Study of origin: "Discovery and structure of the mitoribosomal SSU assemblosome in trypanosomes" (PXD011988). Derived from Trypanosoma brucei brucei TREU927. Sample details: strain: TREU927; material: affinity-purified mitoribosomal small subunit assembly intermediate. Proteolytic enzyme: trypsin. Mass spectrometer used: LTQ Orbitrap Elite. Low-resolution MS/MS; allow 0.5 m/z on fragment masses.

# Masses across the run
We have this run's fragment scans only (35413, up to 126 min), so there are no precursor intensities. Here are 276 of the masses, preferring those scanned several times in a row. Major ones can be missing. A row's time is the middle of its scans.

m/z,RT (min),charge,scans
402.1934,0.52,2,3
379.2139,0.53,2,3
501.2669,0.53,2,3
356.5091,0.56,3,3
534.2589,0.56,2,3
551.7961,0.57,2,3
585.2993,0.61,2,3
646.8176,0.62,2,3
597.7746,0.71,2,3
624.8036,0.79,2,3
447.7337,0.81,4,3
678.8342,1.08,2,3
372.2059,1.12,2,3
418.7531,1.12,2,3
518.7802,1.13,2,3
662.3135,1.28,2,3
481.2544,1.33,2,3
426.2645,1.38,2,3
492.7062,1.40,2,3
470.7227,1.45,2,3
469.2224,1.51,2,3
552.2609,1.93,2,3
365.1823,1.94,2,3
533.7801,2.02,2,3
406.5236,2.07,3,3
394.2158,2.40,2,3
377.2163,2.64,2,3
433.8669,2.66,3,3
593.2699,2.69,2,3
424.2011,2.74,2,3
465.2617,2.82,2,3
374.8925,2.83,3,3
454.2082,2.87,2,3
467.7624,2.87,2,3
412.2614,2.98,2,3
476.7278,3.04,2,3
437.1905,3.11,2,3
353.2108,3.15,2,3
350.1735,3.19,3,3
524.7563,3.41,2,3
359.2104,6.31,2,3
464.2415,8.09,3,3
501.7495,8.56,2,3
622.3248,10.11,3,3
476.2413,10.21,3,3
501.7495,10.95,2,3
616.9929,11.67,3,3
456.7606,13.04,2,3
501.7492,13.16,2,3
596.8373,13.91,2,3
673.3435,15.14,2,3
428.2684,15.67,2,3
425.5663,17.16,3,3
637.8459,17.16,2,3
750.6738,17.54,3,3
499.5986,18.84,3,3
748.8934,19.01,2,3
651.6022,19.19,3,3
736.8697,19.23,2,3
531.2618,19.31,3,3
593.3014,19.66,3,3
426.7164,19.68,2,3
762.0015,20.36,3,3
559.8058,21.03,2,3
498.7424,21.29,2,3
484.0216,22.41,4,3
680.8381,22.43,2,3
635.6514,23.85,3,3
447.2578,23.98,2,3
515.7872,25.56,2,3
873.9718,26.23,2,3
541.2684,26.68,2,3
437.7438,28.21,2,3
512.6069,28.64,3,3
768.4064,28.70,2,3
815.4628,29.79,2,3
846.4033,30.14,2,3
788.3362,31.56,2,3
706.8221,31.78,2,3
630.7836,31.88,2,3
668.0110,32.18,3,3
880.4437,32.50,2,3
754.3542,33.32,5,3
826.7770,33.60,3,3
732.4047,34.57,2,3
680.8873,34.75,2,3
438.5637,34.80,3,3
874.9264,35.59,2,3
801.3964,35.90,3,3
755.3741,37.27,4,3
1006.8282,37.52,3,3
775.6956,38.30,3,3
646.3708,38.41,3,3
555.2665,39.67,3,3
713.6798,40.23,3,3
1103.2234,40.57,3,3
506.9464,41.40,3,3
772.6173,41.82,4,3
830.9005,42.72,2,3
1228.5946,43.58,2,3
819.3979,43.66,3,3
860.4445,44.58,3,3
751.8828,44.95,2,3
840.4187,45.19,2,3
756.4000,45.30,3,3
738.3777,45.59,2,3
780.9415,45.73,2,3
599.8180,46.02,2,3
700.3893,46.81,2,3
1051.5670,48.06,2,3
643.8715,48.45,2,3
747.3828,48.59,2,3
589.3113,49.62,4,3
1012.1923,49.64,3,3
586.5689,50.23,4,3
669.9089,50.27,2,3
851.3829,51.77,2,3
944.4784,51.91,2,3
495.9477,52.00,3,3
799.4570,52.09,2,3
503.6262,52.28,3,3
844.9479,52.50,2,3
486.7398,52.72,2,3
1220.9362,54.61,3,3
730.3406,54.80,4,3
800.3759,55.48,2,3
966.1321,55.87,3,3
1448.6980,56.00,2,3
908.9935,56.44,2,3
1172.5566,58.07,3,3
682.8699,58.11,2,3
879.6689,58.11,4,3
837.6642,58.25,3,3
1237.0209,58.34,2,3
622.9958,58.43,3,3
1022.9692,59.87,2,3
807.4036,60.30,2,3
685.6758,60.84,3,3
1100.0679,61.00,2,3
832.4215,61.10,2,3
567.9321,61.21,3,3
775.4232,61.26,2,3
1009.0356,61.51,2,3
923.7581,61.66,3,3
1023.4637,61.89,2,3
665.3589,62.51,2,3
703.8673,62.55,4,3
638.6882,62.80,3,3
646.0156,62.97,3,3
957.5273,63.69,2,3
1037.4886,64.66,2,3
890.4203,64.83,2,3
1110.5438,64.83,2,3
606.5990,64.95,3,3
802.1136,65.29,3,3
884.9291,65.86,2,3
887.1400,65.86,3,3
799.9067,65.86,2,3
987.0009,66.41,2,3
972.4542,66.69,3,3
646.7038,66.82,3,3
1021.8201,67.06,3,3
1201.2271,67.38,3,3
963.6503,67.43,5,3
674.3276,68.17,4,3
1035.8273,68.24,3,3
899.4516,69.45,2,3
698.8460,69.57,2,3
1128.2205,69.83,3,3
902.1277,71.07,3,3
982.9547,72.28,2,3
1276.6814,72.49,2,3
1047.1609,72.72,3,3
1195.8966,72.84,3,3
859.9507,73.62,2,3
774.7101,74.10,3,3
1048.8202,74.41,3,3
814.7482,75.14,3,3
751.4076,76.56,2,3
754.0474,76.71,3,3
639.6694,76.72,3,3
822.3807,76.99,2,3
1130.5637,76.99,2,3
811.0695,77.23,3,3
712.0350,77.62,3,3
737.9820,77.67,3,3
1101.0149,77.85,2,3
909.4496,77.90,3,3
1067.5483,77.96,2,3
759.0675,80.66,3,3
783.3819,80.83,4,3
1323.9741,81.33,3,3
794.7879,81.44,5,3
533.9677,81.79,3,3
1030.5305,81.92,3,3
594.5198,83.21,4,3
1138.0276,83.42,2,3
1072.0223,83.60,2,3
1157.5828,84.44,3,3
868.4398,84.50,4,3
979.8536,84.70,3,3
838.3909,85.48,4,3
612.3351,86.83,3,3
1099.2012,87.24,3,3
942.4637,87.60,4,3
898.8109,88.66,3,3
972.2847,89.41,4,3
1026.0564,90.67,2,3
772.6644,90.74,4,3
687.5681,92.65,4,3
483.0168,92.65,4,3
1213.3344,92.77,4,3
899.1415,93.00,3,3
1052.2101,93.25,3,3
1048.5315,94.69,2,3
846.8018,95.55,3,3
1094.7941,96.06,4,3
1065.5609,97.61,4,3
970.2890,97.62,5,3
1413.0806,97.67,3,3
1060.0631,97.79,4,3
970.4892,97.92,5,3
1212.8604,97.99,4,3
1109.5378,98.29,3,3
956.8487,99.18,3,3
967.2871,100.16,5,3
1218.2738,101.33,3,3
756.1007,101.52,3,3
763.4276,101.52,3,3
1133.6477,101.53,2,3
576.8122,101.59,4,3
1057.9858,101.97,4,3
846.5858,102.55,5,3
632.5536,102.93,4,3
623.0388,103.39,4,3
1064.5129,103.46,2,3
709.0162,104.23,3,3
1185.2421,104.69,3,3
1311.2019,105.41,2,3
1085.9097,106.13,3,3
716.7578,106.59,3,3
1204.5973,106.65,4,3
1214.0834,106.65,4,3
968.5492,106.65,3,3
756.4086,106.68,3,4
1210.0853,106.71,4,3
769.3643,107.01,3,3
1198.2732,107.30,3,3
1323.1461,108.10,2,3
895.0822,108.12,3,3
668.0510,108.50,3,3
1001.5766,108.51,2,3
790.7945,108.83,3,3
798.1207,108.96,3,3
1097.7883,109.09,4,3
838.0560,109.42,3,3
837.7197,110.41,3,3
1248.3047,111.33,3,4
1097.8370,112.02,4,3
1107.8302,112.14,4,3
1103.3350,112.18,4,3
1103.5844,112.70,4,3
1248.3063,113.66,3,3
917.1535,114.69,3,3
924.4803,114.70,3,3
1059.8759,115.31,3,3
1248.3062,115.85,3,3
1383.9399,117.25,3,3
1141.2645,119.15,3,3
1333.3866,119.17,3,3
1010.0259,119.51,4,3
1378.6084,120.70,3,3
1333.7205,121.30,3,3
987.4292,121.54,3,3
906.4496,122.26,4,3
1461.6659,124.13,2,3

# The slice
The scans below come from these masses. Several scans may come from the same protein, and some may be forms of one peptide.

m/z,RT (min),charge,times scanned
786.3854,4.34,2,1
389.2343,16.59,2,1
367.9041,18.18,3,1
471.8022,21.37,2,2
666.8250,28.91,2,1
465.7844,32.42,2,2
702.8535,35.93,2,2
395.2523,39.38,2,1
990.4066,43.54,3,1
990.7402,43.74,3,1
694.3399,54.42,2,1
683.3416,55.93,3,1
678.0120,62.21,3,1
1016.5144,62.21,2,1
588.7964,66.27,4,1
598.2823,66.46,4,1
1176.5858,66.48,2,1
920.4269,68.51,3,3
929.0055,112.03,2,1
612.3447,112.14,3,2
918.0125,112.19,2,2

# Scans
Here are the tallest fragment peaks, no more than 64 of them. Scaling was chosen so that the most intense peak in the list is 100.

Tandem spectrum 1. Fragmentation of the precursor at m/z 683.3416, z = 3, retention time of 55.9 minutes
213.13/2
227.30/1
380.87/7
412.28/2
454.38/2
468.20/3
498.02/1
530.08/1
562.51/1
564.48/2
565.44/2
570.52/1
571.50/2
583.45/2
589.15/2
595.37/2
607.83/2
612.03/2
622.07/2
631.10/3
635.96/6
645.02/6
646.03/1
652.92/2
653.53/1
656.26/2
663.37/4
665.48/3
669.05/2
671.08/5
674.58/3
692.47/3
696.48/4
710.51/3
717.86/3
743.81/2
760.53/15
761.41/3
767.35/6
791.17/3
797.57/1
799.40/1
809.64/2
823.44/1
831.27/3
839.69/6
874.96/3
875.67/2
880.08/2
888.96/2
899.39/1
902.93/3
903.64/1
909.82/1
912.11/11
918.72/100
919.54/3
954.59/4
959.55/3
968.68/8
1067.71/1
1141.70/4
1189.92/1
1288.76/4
Fragment annotation: 918.72 = y(15) 2+, 760.53 = y(6), 380.87 = y(6) 2+, 645.02 = b(11) 2+, 635.96 = b(11)-H2O 2+, 839.69 = y(13) 2+, 1288.76 = b(11), 663.37 = y(5), 1141.70 = b(10), 874.96 = y(14) 2+, 761.41 = y(6) isotope, 454.38 = y(7) 2+, 652.92 = y(10) 2+
Matches:
  LVSADEEHIFFPVLM(+15.99)ER: 0.99
Source protein: Mitochondrial RNA binding complex 1 subunit (Tb08.28A12.200, Q57WL2)

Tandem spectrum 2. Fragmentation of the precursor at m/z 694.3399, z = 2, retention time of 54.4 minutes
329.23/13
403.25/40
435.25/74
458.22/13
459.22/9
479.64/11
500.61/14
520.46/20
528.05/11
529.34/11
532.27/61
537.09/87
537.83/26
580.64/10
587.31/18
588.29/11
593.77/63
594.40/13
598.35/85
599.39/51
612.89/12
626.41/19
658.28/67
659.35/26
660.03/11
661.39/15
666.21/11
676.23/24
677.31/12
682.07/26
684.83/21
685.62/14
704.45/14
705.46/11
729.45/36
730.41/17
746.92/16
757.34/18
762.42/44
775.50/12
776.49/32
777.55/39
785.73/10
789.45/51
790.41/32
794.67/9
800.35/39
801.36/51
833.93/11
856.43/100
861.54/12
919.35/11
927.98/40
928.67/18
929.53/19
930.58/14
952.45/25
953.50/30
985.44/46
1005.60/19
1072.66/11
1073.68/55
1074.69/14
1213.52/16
Fragment annotation: 856.43 = b(9), 532.27 = y(4), 985.44 = b(10), 762.42 = y(6), 403.25 = y(3), 626.41 = b(7), 1005.60 = y(9), 757.34 = b(8), 1213.52 = b(12), 861.54 = y(7)
Matches:
  (-17.03)-QSALSGVMVEPMR: 0.98
Source protein: Mitochondrial RNA binding complex 1 subunit (Tb08.28A12.200, Q57WL2)

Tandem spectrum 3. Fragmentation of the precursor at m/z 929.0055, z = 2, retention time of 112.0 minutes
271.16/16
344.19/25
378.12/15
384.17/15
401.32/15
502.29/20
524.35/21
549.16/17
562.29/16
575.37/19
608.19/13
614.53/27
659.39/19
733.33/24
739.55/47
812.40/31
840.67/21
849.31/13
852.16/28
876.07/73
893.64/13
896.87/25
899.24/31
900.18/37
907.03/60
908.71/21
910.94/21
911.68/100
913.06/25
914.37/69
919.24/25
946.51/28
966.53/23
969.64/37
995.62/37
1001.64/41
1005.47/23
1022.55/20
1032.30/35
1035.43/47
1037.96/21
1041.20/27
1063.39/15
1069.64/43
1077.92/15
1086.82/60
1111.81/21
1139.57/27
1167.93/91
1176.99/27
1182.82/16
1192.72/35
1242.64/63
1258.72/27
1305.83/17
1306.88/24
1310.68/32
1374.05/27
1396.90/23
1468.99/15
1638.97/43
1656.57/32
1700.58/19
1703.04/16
Fragment annotation: 1192.72 = b(11), 1176.99 = y(10), 524.35 = a(5), 1022.55 = b(9), 1305.83 = y(11), 271.16 = y(2)-NH3 or b(3)-NH3, 401.32 = b(4), 893.64 = b(8)
Matches:
  SLSLEELVEAVTLYLR with a sodium ion in place of a proton (+21.982 Da); the site is not settled: 0.40
Source protein: Mitochondrial RNA binding complex 1 subunit (Tb08.28A12.200, Q57WL2), if the peptide is right

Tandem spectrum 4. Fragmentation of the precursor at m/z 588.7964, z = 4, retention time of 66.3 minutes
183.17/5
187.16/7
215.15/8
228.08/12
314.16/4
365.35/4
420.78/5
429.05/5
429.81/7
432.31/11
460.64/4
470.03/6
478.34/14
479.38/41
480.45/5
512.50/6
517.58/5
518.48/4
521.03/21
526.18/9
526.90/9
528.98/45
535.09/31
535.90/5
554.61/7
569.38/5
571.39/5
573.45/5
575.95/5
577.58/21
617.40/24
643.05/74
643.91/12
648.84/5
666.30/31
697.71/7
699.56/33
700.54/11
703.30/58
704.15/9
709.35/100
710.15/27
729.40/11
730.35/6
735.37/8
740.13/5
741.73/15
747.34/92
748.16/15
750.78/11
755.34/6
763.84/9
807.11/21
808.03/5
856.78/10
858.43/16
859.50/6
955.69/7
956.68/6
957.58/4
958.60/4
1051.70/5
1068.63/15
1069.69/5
Fragment annotation: 709.35 = y(17) 3+, 747.34 = y(18) 3+, 643.05 = y(10) 2+, 703.30 = b(17) 3+, 528.98 = y(8) 2+, 479.38 = y(7) 2+, 699.56 = y(11) 2+, 666.30 = y(16) 3+, 535.09 = b(9) 2+, 617.40 = y(15) 3+, 807.11 = y(13) 2+, 858.43 = y(6), 1068.63 = b(9), 478.34 = b(8) 2+, 228.08 = b(2) or y(2)-H2O, 432.31 = y(3), 729.40 = y(5), 856.78 = y(14) 2+, 763.84 = y(12) 2+, 429.81 = y(6) 2+, 730.35 = y(5) isotope, 859.50 = y(6) isotope, 569.38 = y(4), 648.84 = b(11) 2+, 1069.69 = b(9) isotope, 365.35 = y(5) 2+
Matches:
  LNEFHVSQLLDVVEC(+57.02)HWAR: 0.99
Source protein: Mitochondrial RNA binding complex 1 subunit (Tb08.28A12.200, Q57WL2)

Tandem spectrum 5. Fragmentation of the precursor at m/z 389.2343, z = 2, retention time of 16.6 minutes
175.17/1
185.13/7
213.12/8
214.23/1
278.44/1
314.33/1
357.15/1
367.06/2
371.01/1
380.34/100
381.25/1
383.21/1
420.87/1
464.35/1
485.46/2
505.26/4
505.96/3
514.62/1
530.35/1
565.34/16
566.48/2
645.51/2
Fragment annotation: 380.34 = prec-H2O 2+, 565.34 = y(5), 213.12 = b(2), 185.13 = a(2), 566.48 = y(5) isotope, 175.17 = y(1)
Matches:
  VLTAFAR: 0.85
Source protein: Mitochondrial RNA binding complex 1 subunit (Tb08.28A12.200, Q57WL2)

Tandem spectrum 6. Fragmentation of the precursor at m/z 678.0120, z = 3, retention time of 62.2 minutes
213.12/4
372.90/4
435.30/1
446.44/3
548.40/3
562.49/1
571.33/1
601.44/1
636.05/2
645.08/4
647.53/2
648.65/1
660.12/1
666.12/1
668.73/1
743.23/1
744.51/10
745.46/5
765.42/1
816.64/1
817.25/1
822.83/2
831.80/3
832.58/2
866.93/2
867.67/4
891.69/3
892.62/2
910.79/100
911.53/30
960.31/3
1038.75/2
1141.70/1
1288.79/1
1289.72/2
Against scan 1, the neutral mass is about 15.99 Da lighter. Shared peaks include that scan's b(10). Shifted by that mass, divided by the ion's charge: scan 1's y(5) to 647.53, y(7) 2+ to 446.44, y(13) 2+ to 831.80, y(14) 2+ to 866.93, y(15) 2+ to 910.79.
Fragment annotation: 910.79 = y(15) 2+, 744.51 = y(6) or b(7), 831.80 = y(13) 2+, 548.40 = y(4), 891.69 = y(7), 446.44 = y(7) 2+, 960.31 = y(16) 2+, 866.93 = y(14) 2+, 647.53 = y(5), 892.62 = y(7) isotope, 1038.75 = y(8), 1141.70 = b(10), 648.65 = y(5) isotope
Matches:
  LVSADEEHIFFPVLMER: 0.99
Source protein: Mitochondrial RNA binding complex 1 subunit (Tb08.28A12.200, Q57WL2)

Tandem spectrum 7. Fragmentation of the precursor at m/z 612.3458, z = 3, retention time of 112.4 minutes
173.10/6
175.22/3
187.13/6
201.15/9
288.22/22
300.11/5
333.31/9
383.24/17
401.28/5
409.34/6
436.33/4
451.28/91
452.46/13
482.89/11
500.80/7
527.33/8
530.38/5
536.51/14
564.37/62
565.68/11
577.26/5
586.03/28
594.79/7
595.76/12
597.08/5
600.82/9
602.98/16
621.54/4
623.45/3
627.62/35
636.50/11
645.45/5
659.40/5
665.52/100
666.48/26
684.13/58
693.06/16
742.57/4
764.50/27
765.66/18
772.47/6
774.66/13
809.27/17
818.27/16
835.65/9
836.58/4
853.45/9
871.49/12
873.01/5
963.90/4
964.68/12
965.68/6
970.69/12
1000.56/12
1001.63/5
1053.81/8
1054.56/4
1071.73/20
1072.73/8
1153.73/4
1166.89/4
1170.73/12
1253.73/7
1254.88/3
Fragment annotation: 665.52 = y(5), 451.28 = y(3), 564.37 = y(4), 684.13 = b(13)-H2O 2+, 627.62 = b(12)-H2O 2+, 586.03 = b(11) 2+, 764.50 = y(6), 666.48 = y(5) isotope, 288.22 = y(2) or b(3), 1071.73 = b(10), 383.24 = b(4)-H2O, 693.06 = b(13) 2+, 818.27 = y(14) 2+, 536.51 = b(10) 2+, 774.66 = y(13) 2+ or b(14) 2+, 452.46 = y(3) isotope, 871.49 = b(8), 1000.56 = b(9), 964.68 = y(8), 1170.73 = b(11), 636.50 = b(12) 2+, 482.89 = y(8) 2+, 201.15 = b(2), 835.65 = y(7), 333.31 = y(5) 2+, 1072.73 = b(10) isotope, 527.33 = b(10)-H2O 2+, 1253.73 = b(12)-H2O, 500.80 = b(9) 2+, 772.47 = b(7), 965.68 = y(8) isotope, 173.10 = a(2), 659.40 = b(6), 530.38 = b(5), 1001.63 = b(9) isotope, 401.28 = b(4), 436.33 = b(8) 2+, 836.58 = y(7) isotope, 175.22 = y(1), 1254.88 = b(12)-H2O isotope
Matches:
  SLSLEELVEAVTLYLR: 0.99
Source protein: Mitochondrial RNA binding complex 1 subunit (Tb08.28A12.200, Q57WL2)

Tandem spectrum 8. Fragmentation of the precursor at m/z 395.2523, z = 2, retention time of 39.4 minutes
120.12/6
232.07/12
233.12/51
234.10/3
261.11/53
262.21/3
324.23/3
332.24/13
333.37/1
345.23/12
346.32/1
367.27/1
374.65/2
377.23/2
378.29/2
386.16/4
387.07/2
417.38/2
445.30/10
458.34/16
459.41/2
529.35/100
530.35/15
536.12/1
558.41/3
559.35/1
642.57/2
Fragment annotation: 529.35 = y(5), 261.11 = b(2), 233.12 = a(2), 458.34 = y(4), 530.35 = y(5) isotope, 332.24 = b(3), 232.07 = y(2), 345.23 = y(3), 445.30 = b(4), 386.16 = prec-H2O 2+, 558.41 = b(5), 417.38 = a(4), 459.41 = y(4) isotope, 559.35 = b(5) isotope
Matches:
  FLALLGR: 0.99
Source protein: Mitochondrial RNA binding complex 1 subunit (Tb08.28A12.200, Q57WL2)

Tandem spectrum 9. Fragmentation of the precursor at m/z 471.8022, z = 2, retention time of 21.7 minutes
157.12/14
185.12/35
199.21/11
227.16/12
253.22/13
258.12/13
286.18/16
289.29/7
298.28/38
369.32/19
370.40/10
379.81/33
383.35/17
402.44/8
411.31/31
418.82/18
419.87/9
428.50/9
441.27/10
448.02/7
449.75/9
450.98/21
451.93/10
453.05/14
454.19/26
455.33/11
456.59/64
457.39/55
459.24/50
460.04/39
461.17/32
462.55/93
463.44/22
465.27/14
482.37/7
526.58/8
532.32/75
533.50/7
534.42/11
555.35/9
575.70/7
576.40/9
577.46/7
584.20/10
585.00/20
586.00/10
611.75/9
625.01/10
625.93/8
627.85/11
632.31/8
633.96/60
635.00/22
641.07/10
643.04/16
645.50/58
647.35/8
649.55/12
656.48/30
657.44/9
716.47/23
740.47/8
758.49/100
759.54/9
Fragment annotation: 758.49 = y(8), 462.55 = prec-H2O 2+, 532.32 = y(6), 645.50 = y(7), 298.28 = b(3), 185.12 = b(2), 379.81 = y(8) 2+, 411.31 = b(4), 383.35 = a(4), 157.12 = a(2), 759.54 = y(8) isotope, 740.47 = y(8)-H2O, 533.50 = y(6) isotope, 482.37 = b(5), 289.29 = y(3)
Matches:
  IALIATAAAK: 0.99
Source protein: Mitochondrial RNA binding complex 1 subunit (Tb08.28A12.200, Q57WL2)

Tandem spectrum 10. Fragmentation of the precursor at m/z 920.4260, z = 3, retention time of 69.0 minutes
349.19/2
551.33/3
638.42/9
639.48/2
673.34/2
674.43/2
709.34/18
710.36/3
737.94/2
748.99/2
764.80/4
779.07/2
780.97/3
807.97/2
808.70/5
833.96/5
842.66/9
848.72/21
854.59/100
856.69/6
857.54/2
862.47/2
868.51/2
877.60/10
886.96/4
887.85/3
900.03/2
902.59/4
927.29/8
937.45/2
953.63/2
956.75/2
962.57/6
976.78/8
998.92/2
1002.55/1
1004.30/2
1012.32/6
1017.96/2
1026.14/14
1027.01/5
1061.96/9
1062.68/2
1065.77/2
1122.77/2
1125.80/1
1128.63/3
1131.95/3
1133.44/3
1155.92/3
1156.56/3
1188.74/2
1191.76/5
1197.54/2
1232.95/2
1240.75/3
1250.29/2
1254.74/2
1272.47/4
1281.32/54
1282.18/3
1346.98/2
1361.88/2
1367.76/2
Fragment annotation: 854.59 = y(23) 3+, 1281.32 = y(23) 2+, 709.34 = y(7), 1026.14 = b(18) 2+, 638.42 = y(6), 1061.96 = b(19) 2+, 551.33 = y(5), 710.36 = y(7) isotope, 937.45 = y(9), 639.48 = y(6) isotope
Matches:
  VVPSDEEMAELHDLEQEVASTTSSR: 0.99
Source protein: Mitochondrial RNA binding complex 1 subunit (Tb08.28A12.200, Q57WL2)

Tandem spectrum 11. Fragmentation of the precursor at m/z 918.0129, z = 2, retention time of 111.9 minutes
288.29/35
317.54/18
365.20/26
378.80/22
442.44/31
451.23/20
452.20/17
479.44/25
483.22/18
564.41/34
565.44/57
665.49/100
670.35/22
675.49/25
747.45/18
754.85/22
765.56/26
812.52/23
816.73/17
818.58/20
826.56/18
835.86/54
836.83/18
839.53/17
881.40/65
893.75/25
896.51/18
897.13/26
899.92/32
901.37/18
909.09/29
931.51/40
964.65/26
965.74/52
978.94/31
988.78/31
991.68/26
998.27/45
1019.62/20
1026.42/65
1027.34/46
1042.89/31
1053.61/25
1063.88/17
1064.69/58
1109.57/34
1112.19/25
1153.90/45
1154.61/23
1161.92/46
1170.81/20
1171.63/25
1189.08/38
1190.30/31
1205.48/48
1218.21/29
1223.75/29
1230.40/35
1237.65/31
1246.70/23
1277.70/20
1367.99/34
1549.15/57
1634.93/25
The same neutral mass as scan 7, at another charge and at about the same time. The peaks in common include that scan's b(11), y(3), y(4), y(5) and y(8).
Fragment annotation: 665.49 = y(5), 288.29 = y(2), 564.41 = y(4), 909.09 = prec-H2O 2+, 765.56 = y(13)-H2O 2+, 964.65 = y(8), 1053.61 = b(10)-H2O, 1634.93 = y(14), 451.23 = y(3), 1170.81 = b(11), 747.45 = y(6)-NH3, 1063.88 = y(9)
Matches:
  SLSLEELVEAVTLYLR: 0.99
Source protein: Mitochondrial RNA binding complex 1 subunit (Tb08.28A12.200, Q57WL2)

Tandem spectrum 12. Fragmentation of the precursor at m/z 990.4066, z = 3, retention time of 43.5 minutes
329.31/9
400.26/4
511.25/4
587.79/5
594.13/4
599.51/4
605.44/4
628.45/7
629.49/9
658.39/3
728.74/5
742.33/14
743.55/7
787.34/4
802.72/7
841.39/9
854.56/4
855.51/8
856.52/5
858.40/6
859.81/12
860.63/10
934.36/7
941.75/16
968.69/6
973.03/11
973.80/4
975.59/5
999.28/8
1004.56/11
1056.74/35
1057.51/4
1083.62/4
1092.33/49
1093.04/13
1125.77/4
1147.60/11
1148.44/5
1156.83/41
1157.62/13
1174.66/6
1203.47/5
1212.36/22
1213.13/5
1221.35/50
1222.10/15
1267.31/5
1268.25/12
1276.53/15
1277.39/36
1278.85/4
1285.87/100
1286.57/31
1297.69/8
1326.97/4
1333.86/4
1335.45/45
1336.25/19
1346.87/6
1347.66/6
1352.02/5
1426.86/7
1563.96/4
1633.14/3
Fragment annotation: 1285.87 = y(22) 2+, 1221.35 = y(21) 2+, 1092.33 = y(19) 2+, 1335.45 = y(23) 2+, 1156.83 = y(20) 2+, 1056.74 = y(18) 2+, 1212.36 = y(21)-H2O 2+ or y(21)-NH3 2+, 941.75 = y(16) 2+, 1276.53 = y(22)-H2O 2+, 742.33 = y(6), 859.81 = y(15) 2+, 1147.60 = y(20)-H2O 2+, 1004.56 = y(8), 841.39 = y(7), 1347.66 = b(25) 2+, 858.40 = b(9), 1174.66 = y(10), 587.79 = y(10) 2+, 787.34 = b(8), 605.44 = y(5), 400.26 = b(5), 511.25 = b(6)-H2O, 658.39 = b(7)
Matches:
  DGGAVEEEADDYDEQGDAVYVHEAEEK: 0.99
Source protein: Mitochondrial RNA binding complex 1 subunit (Tb08.28A12.200, Q57WL2)

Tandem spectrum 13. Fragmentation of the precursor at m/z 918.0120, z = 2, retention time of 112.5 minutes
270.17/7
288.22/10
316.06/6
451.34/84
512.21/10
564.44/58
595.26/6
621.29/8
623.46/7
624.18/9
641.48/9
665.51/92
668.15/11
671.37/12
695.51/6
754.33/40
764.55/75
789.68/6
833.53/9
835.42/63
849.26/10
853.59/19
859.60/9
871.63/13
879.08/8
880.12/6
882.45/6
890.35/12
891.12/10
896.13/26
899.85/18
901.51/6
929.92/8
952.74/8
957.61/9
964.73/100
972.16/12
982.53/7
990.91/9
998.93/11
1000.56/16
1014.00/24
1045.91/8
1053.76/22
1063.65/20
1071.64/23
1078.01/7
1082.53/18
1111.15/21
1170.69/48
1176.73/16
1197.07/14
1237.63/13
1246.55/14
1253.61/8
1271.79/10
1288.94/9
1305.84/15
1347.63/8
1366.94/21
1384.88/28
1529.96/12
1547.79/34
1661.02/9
Same precursor as scan 11. Shared peaks include that scan's b(11), y(3), y(4), y(5), y(8) and y(9).
Fragment annotation: 964.73 = y(8), 665.51 = y(5), 451.34 = y(3), 764.55 = y(6), 835.42 = y(7), 564.44 = y(4), 1170.69 = b(11), 754.33 = b(7)-H2O, 1547.79 = y(13) or b(14), 1384.88 = b(13), 1071.64 = b(10), 1063.65 = y(9), 853.59 = b(8)-H2O, 1000.56 = b(9), 1176.73 = y(10), 1305.84 = y(11), 871.63 = b(8), 1529.96 = y(13)-H2O or b(14)-H2O, 288.22 = b(3) or y(2), 512.21 = b(5)-H2O, 1271.79 = b(12), 641.48 = b(6)-H2O, 1661.02 = b(15), 270.17 = b(3)-H2O, 982.53 = b(9)-H2O
Matches:
  SLSLEELVEAVTLYLR: 0.99
Source protein: Mitochondrial RNA binding complex 1 subunit (Tb08.28A12.200, Q57WL2)

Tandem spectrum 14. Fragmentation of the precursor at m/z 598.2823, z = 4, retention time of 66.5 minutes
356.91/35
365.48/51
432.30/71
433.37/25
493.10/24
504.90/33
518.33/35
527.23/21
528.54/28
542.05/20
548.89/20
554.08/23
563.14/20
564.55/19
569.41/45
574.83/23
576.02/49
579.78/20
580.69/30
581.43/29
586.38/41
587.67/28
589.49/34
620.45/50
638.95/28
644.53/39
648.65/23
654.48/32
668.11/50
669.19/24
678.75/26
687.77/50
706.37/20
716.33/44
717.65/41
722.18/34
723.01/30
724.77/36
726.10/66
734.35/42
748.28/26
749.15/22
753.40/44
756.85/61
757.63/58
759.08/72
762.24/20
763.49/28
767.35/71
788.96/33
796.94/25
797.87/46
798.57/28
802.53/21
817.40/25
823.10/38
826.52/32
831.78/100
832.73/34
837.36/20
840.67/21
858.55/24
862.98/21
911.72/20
Relative to scan 4, this peptide measures about 37.94 Da heavier. Recurring here: scan 4's y(3), y(4), y(6) and y(12) 2+. Moved by the same mass, divided by the ion's charge: scan 4's b(9) 2+ to 554.08, b(11) 2+ to 668.11.
Fragment annotation: 831.78 = b(14) 2+, 432.30 = y(3), 767.35 = b(13) 2+, 668.11 = b(11) 2+, 569.41 = y(4), 717.65 = b(12) 2+, 586.38 = y(9) 2+, 763.49 = y(12) 2+, 858.55 = y(6), 554.08 = b(9) 2+, 542.05 = b(4), 911.72 = b(15) 2+
Matches:
  LNEFHVSQLLDVVEC(+57.02)HWAR and a calcium ion in place of two protons (+37.947 Da), position not fixed by the fragments: 0.90
Source protein: Mitochondrial RNA binding complex 1 subunit (Tb08.28A12.200, Q57WL2)

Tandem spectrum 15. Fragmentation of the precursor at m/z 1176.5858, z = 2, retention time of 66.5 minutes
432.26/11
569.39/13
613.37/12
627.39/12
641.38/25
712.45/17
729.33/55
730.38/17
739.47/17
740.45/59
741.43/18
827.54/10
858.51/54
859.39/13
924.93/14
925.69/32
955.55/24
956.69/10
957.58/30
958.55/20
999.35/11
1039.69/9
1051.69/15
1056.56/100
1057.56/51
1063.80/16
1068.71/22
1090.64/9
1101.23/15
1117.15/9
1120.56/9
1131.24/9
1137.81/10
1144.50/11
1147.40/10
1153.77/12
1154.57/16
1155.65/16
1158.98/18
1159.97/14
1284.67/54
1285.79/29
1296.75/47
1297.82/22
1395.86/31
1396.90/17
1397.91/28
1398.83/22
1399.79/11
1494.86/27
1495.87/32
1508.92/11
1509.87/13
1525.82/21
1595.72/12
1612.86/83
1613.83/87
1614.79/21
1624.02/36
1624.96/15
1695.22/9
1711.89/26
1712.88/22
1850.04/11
The same neutral mass as scan 4, in a different charge state and at about the same time. The peaks in common include scan 4's b(9), y(3), y(4), y(5) and y(6).
Fragment annotation: 1056.56 = y(8), 1613.83 = y(13) isotope, 1612.86 = y(13), 740.45 = b(6), 729.33 = y(5), 858.51 = y(6), 1284.67 = y(10), 1057.56 = y(8) isotope, 1296.75 = b(11), 1624.02 = b(14), 1395.86 = b(12), 957.58 = y(7), 1285.79 = y(10) isotope, 1397.91 = y(11), 1494.86 = b(13), 1711.89 = y(14), 641.38 = b(5), 955.55 = b(8), 1712.88 = y(14) isotope, 1068.71 = b(9), 1398.83 = y(11) isotope, 1297.82 = b(11) isotope, 1525.82 = y(12), 958.55 = y(7) isotope, 741.43 = b(6) isotope, 712.45 = a(6), 1396.90 = b(12) isotope, 730.38 = y(5) isotope, 1154.57 = y(9)-NH3, 1624.96 = b(14) isotope, 1051.69 = b(9)-NH3, 569.39 = y(4), 859.39 = y(6) isotope, 613.37 = a(5), 432.26 = y(3), 956.69 = b(8) isotope, 827.54 = b(7)
Matches:
  LNEFHVSQLLDVVEC(+57.02)HWAR: 0.99
Source protein: Mitochondrial RNA binding complex 1 subunit (Tb08.28A12.200, Q57WL2)

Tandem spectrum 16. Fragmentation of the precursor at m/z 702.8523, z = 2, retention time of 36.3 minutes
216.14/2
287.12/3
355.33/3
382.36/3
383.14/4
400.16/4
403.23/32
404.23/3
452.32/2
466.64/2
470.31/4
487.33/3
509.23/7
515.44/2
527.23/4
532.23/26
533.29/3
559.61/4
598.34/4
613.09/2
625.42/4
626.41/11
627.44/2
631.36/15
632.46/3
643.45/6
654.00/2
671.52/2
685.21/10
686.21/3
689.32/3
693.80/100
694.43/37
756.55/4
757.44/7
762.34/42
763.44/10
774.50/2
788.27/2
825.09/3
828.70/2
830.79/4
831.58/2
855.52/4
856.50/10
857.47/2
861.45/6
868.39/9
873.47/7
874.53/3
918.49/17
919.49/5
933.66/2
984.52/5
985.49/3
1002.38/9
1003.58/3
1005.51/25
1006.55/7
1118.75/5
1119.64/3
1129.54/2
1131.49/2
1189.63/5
Relative to scan 2, the neutral mass is about 17.02 Da heavier. Recurring here: that scan's y(3), y(4), y(6), y(7) and y(9). Shifted by that mass: scan 2's b(7) to 643.45, b(8) to 774.50, b(9) to 873.47, b(10) to 1002.38.
Fragment annotation: 693.80 = prec-H2O 2+, 762.34 = y(6), 403.23 = y(3), 532.23 = y(4), 1005.51 = y(9), 918.49 = y(8), 631.36 = y(5), 626.41 = b(7)-NH3, 856.50 = b(9)-NH3, 763.44 = y(6) isotope, 1002.38 = b(10), 1006.55 = y(9) isotope, 757.44 = b(8)-NH3, 873.47 = b(9), 643.45 = b(7), 861.45 = y(7), 919.49 = y(8) isotope, 1189.63 = y(11), 984.52 = b(10)-H2O, 470.31 = b(5)-NH3, 625.42 = b(7)-H2O, 383.14 = b(4)-NH3, 400.16 = b(4), 855.52 = b(9)-H2O, 527.23 = b(6)-NH3, 1003.58 = b(10) isotope, 874.53 = b(9) isotope, 632.46 = y(5) isotope, 487.33 = b(5), 533.29 = y(4) isotope, 404.23 = y(3) isotope, 287.12 = b(3), 774.50 = b(8), 627.44 = b(7)-NH3 isotope, 857.47 = b(9)-NH3 isotope, 216.14 = b(2)
Matches:
  QSALSGVMVEPMR: 0.99
Source protein: Mitochondrial RNA binding complex 1 subunit (Tb08.28A12.200, Q57WL2)

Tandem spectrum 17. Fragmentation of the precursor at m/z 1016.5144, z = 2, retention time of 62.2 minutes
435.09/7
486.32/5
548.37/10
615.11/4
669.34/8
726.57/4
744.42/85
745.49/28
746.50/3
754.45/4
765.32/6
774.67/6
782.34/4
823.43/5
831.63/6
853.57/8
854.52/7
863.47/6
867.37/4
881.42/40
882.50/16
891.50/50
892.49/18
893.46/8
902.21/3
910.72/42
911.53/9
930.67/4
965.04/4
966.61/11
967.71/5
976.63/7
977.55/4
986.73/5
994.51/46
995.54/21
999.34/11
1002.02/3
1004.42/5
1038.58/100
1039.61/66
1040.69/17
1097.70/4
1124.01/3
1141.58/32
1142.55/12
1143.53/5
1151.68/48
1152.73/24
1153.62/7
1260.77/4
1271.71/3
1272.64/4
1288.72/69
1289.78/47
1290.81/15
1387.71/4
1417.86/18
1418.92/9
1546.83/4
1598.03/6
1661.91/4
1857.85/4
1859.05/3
The same neutral mass as scan 6, at another charge and at about the same time. The peaks in common include scan 6's b(10), y(4), y(7), y(8), y(13) 2+ and y(15) 2+.
Fragment annotation: 1038.58 = y(8), 744.42 = y(6) or b(7), 1288.72 = y(10), 1039.61 = y(8) isotope, 891.50 = y(7), 1151.68 = y(9), 1289.78 = y(10) isotope, 994.51 = b(9), 910.72 = y(15) 2+, 881.42 = b(8), 1141.58 = b(10), 1152.73 = y(9) isotope, 995.54 = b(9) isotope, 1417.86 = y(11), 892.49 = y(7) isotope, 882.50 = b(8) isotope, 1142.55 = b(10) isotope, 966.61 = a(9), 548.37 = y(4), 1418.92 = y(11) isotope, 435.09 = y(3), 976.63 = b(9)-H2O, 831.63 = y(13) 2+, 863.47 = b(8)-H2O, 486.32 = b(5), 1661.91 = y(13), 1546.83 = y(12), 977.55 = b(9)-H2O isotope, 1857.85 = b(16), 1271.71 = y(10)-NH3
Matches:
  LVSADEEHIFFPVLMER: 0.99
Source protein: Mitochondrial RNA binding complex 1 subunit (Tb08.28A12.200, Q57WL2)

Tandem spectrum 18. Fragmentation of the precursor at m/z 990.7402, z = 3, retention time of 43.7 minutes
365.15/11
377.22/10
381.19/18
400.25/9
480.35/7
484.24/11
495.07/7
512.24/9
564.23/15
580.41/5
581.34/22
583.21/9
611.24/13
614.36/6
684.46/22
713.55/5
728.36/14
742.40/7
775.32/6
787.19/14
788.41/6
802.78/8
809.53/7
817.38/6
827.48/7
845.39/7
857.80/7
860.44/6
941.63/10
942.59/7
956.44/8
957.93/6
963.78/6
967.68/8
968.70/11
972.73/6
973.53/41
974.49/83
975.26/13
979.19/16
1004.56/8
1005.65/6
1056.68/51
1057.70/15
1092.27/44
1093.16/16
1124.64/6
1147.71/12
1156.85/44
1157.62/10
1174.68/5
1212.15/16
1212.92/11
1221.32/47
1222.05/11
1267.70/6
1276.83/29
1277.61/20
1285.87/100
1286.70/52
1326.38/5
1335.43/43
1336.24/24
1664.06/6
Compared with scan 12, this peptide measures about 1.00 Da heavier. Recurring here: scan 12's b(8), y(6), y(8), y(19) 2+, y(20) 2+, y(21) 2+, y(22) 2+ and y(23) 2+.
Fragment annotation: 1285.87 = y(22) 2+, 1056.68 = b(20)-H2O 2+ or y(18) 2+, 1221.32 = y(21) 2+, 1092.27 = y(19) 2+, 1156.85 = y(20) 2+, 1335.43 = y(23) 2+, 973.53 = b(10), 787.19 = b(8), 400.25 = b(5), 802.78 = y(14) 2+, 1004.56 = y(8), 742.40 = y(6), 857.80 = y(22) 3+, 1005.65 = y(8) isotope, 860.44 = y(15) 2+
Matches:
  DGGAVEEEADDYDEQ(+0.98)GDAVYVHEAEEK: 0.65
  DGGAVEEEADDYDEQGDAVYVHEAEEK picked at isotope +1: 0.20
Source protein: Mitochondrial RNA binding complex 1 subunit (Tb08.28A12.200, Q57WL2)

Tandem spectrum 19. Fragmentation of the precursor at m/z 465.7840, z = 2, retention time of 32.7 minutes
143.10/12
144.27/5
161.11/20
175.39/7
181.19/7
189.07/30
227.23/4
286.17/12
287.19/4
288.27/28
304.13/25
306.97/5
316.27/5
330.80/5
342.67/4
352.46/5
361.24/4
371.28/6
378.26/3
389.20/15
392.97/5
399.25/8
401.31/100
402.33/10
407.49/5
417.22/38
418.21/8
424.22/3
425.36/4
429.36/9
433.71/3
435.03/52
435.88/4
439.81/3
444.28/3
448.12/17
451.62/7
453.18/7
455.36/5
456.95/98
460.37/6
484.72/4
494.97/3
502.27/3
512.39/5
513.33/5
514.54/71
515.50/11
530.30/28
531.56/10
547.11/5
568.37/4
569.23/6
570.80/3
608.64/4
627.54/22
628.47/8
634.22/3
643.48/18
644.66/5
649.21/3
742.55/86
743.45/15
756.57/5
Fragment annotation: 401.31 = y(3), 456.95 = prec-H2O 2+, 742.55 = y(6), 514.54 = y(4), 417.22 = b(4), 189.07 = b(2), 288.27 = y(2), 530.30 = b(5), 304.13 = b(3), 627.54 = y(5), 161.11 = a(2), 643.48 = b(6), 389.20 = a(4), 743.45 = y(6) isotope, 286.17 = b(3)-H2O, 515.50 = y(4) isotope, 402.33 = y(3) isotope, 399.25 = b(4)-H2O, 418.21 = b(4) isotope, 628.47 = y(5) isotope, 512.39 = b(5)-H2O, 756.57 = b(7), 644.66 = b(6) isotope
Matches:
  TSDLIILR: 0.99
Source protein: Mitochondrial RNA binding complex 1 subunit (Tb08.28A12.200, Q57WL2)

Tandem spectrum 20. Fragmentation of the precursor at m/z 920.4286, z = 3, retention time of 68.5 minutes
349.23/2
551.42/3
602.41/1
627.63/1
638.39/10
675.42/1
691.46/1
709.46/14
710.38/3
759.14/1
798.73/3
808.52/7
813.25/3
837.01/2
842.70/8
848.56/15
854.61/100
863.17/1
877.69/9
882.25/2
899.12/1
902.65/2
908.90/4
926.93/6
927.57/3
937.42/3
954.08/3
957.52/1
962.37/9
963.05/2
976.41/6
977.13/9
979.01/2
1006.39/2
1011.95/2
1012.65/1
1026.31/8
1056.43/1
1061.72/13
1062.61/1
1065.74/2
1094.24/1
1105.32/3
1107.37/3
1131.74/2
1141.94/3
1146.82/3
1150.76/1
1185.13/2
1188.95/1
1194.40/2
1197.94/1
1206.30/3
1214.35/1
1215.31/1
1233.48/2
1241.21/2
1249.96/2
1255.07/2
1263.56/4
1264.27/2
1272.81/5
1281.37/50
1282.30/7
Same precursor as scan 10. The peaks in common include scan 10's b(18) 2+, b(19) 2+, y(5), y(6), y(7), y(23) 2+ and y(23) 3+.
Fragment annotation: 854.61 = y(23) 3+, 1281.37 = y(23) 2+, 709.46 = y(7), 1061.72 = b(19) 2+, 638.39 = y(6), 1026.31 = b(18) 2+, 808.52 = y(8), 976.41 = b(17) 2+, 710.38 = y(7) isotope, 1105.32 = b(20) 2+, 1206.30 = b(22) 2+, 1146.82 = b(21)-H2O 2+, 551.42 = y(5), 1065.74 = y(10)
Matches:
  VVPSDEEMAELHDLEQEVASTTSSR: 0.99
Source protein: Mitochondrial RNA binding complex 1 subunit (Tb08.28A12.200, Q57WL2)

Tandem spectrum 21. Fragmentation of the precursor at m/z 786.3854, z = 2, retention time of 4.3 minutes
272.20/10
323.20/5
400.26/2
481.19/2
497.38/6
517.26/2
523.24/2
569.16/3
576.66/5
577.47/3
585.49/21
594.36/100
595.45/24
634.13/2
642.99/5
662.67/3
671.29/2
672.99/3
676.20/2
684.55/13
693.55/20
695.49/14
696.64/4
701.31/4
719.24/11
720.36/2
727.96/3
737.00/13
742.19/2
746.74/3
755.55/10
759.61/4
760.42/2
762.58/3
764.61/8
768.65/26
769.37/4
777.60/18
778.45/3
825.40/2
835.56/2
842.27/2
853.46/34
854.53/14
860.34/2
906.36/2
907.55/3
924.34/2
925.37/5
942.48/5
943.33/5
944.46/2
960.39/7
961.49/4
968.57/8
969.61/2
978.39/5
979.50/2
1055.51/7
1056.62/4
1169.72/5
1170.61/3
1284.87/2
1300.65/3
Fragment annotation: 594.36 = y(5), 853.46 = y(8), 595.45 = y(5) isotope, 585.49 = y(11) 2+, 693.55 = y(13) 2+, 777.60 = prec-H2O 2+, 854.53 = y(8) isotope, 695.49 = y(6), 737.00 = y(14) 2+, 684.55 = y(13)-H2O 2+, 719.24 = b(7), 272.20 = y(2), 968.57 = y(9), 960.39 = b(10)-H2O, 1055.51 = y(10), 497.38 = y(4), 642.99 = y(12) 2+, 978.39 = b(10), 1169.72 = y(11), 701.31 = b(7)-H2O, 696.64 = y(6) isotope, 1056.62 = y(10) isotope, 1300.65 = b(13), 1170.61 = y(11) isotope, 720.36 = b(7) isotope, 969.61 = y(9) isotope, 835.56 = y(8)-H2O, 517.26 = b(5), 979.50 = b(10) isotope, 400.26 = y(3), 860.34 = b(9)-NH3
Matches:
  VSTDNSDGTTPPKPR: 0.99
Source protein: Mitochondrial RNA binding complex 1 subunit (Tb08.28A12.200, Q57WL2)

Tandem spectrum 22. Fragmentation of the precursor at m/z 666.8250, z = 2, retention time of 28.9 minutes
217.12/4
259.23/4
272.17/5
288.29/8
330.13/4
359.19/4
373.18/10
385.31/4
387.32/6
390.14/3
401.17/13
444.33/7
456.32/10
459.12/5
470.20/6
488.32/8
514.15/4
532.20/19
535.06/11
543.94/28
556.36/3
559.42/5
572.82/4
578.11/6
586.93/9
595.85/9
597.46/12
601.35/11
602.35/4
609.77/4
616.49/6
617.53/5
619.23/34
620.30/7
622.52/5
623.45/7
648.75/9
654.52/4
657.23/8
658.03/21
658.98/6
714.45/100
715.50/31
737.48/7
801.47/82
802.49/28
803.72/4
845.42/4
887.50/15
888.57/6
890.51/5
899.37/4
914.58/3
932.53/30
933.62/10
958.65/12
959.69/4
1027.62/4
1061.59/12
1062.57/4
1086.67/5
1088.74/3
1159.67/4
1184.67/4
Fragment annotation: 714.45 = y(6), 801.47 = y(7), 619.23 = b(6), 715.50 = y(6) isotope, 932.53 = y(8), 802.49 = y(7) isotope, 658.03 = prec-H2O 2+, 532.20 = b(5), 401.17 = b(4), 1061.59 = y(9), 601.35 = b(6)-H2O, 933.62 = y(8) isotope, 373.18 = a(4), 586.93 = y(10)-H2O 2+, 595.85 = y(10) 2+, 488.32 = y(4), 288.29 = y(2), 620.30 = b(6) isotope, 387.32 = y(3), 272.17 = b(3), 514.15 = b(5)-H2O, 1062.57 = y(9) isotope, 845.42 = b(8), 602.35 = b(6)-H2O isotope, 914.58 = y(8)-H2O
Matches:
  AAEEMSPETVLR: 0.99
Source protein: Mitochondrial RNA binding complex 1 subunit (Tb08.28A12.200, Q57WL2)

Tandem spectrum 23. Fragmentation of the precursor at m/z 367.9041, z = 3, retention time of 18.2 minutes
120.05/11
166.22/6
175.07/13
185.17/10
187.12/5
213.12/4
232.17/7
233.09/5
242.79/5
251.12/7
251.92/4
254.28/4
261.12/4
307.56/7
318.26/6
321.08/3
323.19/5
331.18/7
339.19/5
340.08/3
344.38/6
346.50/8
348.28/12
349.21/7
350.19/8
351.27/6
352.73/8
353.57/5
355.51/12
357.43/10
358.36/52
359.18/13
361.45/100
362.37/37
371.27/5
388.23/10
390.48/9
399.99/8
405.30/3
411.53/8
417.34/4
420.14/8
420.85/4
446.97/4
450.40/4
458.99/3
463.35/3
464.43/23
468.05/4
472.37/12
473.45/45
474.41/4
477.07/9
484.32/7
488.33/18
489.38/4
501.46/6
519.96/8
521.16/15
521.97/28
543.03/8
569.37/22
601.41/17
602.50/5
Fragment annotation: 473.45 = y(8) 2+, 464.43 = b(8) 2+, 488.33 = b(4), 601.41 = b(5), 175.07 = y(1), 120.05 = Imm-F, 388.23 = y(3), 331.18 = y(2), 501.46 = y(4), 602.50 = b(5) isotope, 417.34 = b(3), 489.38 = b(4) isotope
Matches:
  RFLALLGRR: 0.99
Source protein: Mitochondrial RNA binding complex 1 subunit (Tb08.28A12.200, Q57WL2)

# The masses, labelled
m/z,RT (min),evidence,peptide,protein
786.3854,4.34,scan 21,VSTDNSDGTTPPKPR,Tb08.28A12.200
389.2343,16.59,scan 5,VLTAFAR,Tb08.28A12.200
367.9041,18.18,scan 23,RFLALLGRR,Tb08.28A12.200
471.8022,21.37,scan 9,IALIATAAAK,Tb08.28A12.200
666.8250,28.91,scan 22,AAEEMSPETVLR,Tb08.28A12.200
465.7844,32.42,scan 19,TSDLIILR,Tb08.28A12.200
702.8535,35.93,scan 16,QSALSGVMVEPMR,Tb08.28A12.200
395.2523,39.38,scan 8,FLALLGR,Tb08.28A12.200
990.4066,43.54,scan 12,DGGAVEEEADDYDEQGDAVYVHEAEEK,Tb08.28A12.200
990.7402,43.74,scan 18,DGGAVEEEADDYDEQ(+0.98)GDAVYVHEAEEK (uncertain),Tb08.28A12.200
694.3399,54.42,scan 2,(-17.03)-QSALSGVMVEPMR,Tb08.28A12.200
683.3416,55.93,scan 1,LVSADEEHIFFPVLM(+15.99)ER,Tb08.28A12.200
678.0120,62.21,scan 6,LVSADEEHIFFPVLMER,Tb08.28A12.200
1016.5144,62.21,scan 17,LVSADEEHIFFPVLMER,Tb08.28A12.200
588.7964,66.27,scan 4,LNEFHVSQLLDVVEC(+57.02)HWAR,Tb08.28A12.200
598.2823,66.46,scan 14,LNEFHVSQLLDVVEC(+57.02)HWAR with a calcium ion in place of two protons (+37.947 Da); the site is not settled,Tb08.28A12.200
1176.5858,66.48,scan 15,LNEFHVSQLLDVVEC(+57.02)HWAR,Tb08.28A12.200
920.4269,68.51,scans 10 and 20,VVPSDEEMAELHDLEQEVASTTSSR,Tb08.28A12.200
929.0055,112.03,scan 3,SLSLEELVEAVTLYLR with a sodium ion in place of a proton (+21.982 Da) (unlocalised) (only a guess),"Tb08.28A12.200, if the peptide is right"
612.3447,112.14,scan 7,SLSLEELVEAVTLYLR,Tb08.28A12.200
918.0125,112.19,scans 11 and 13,SLSLEELVEAVTLYLR,Tb08.28A12.200

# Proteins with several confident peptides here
- Scans 1, 2, 4, 5, 6, 7, 8, 9, 10, 11, 12, 13, 14, 15, 16, 17, 18, 19, 20, 21, 22 and 23: 13 peptides of Mitochondrial RNA binding complex 1 subunit (Tb08.28A12.200, Q57WL2). These scans cover residues 28-42, 49-73, 76-88, 190-205, 212-247, 265-274, 292-338, 380-386 and 394-402 of its 934 residues. Scan 3 may belong here too.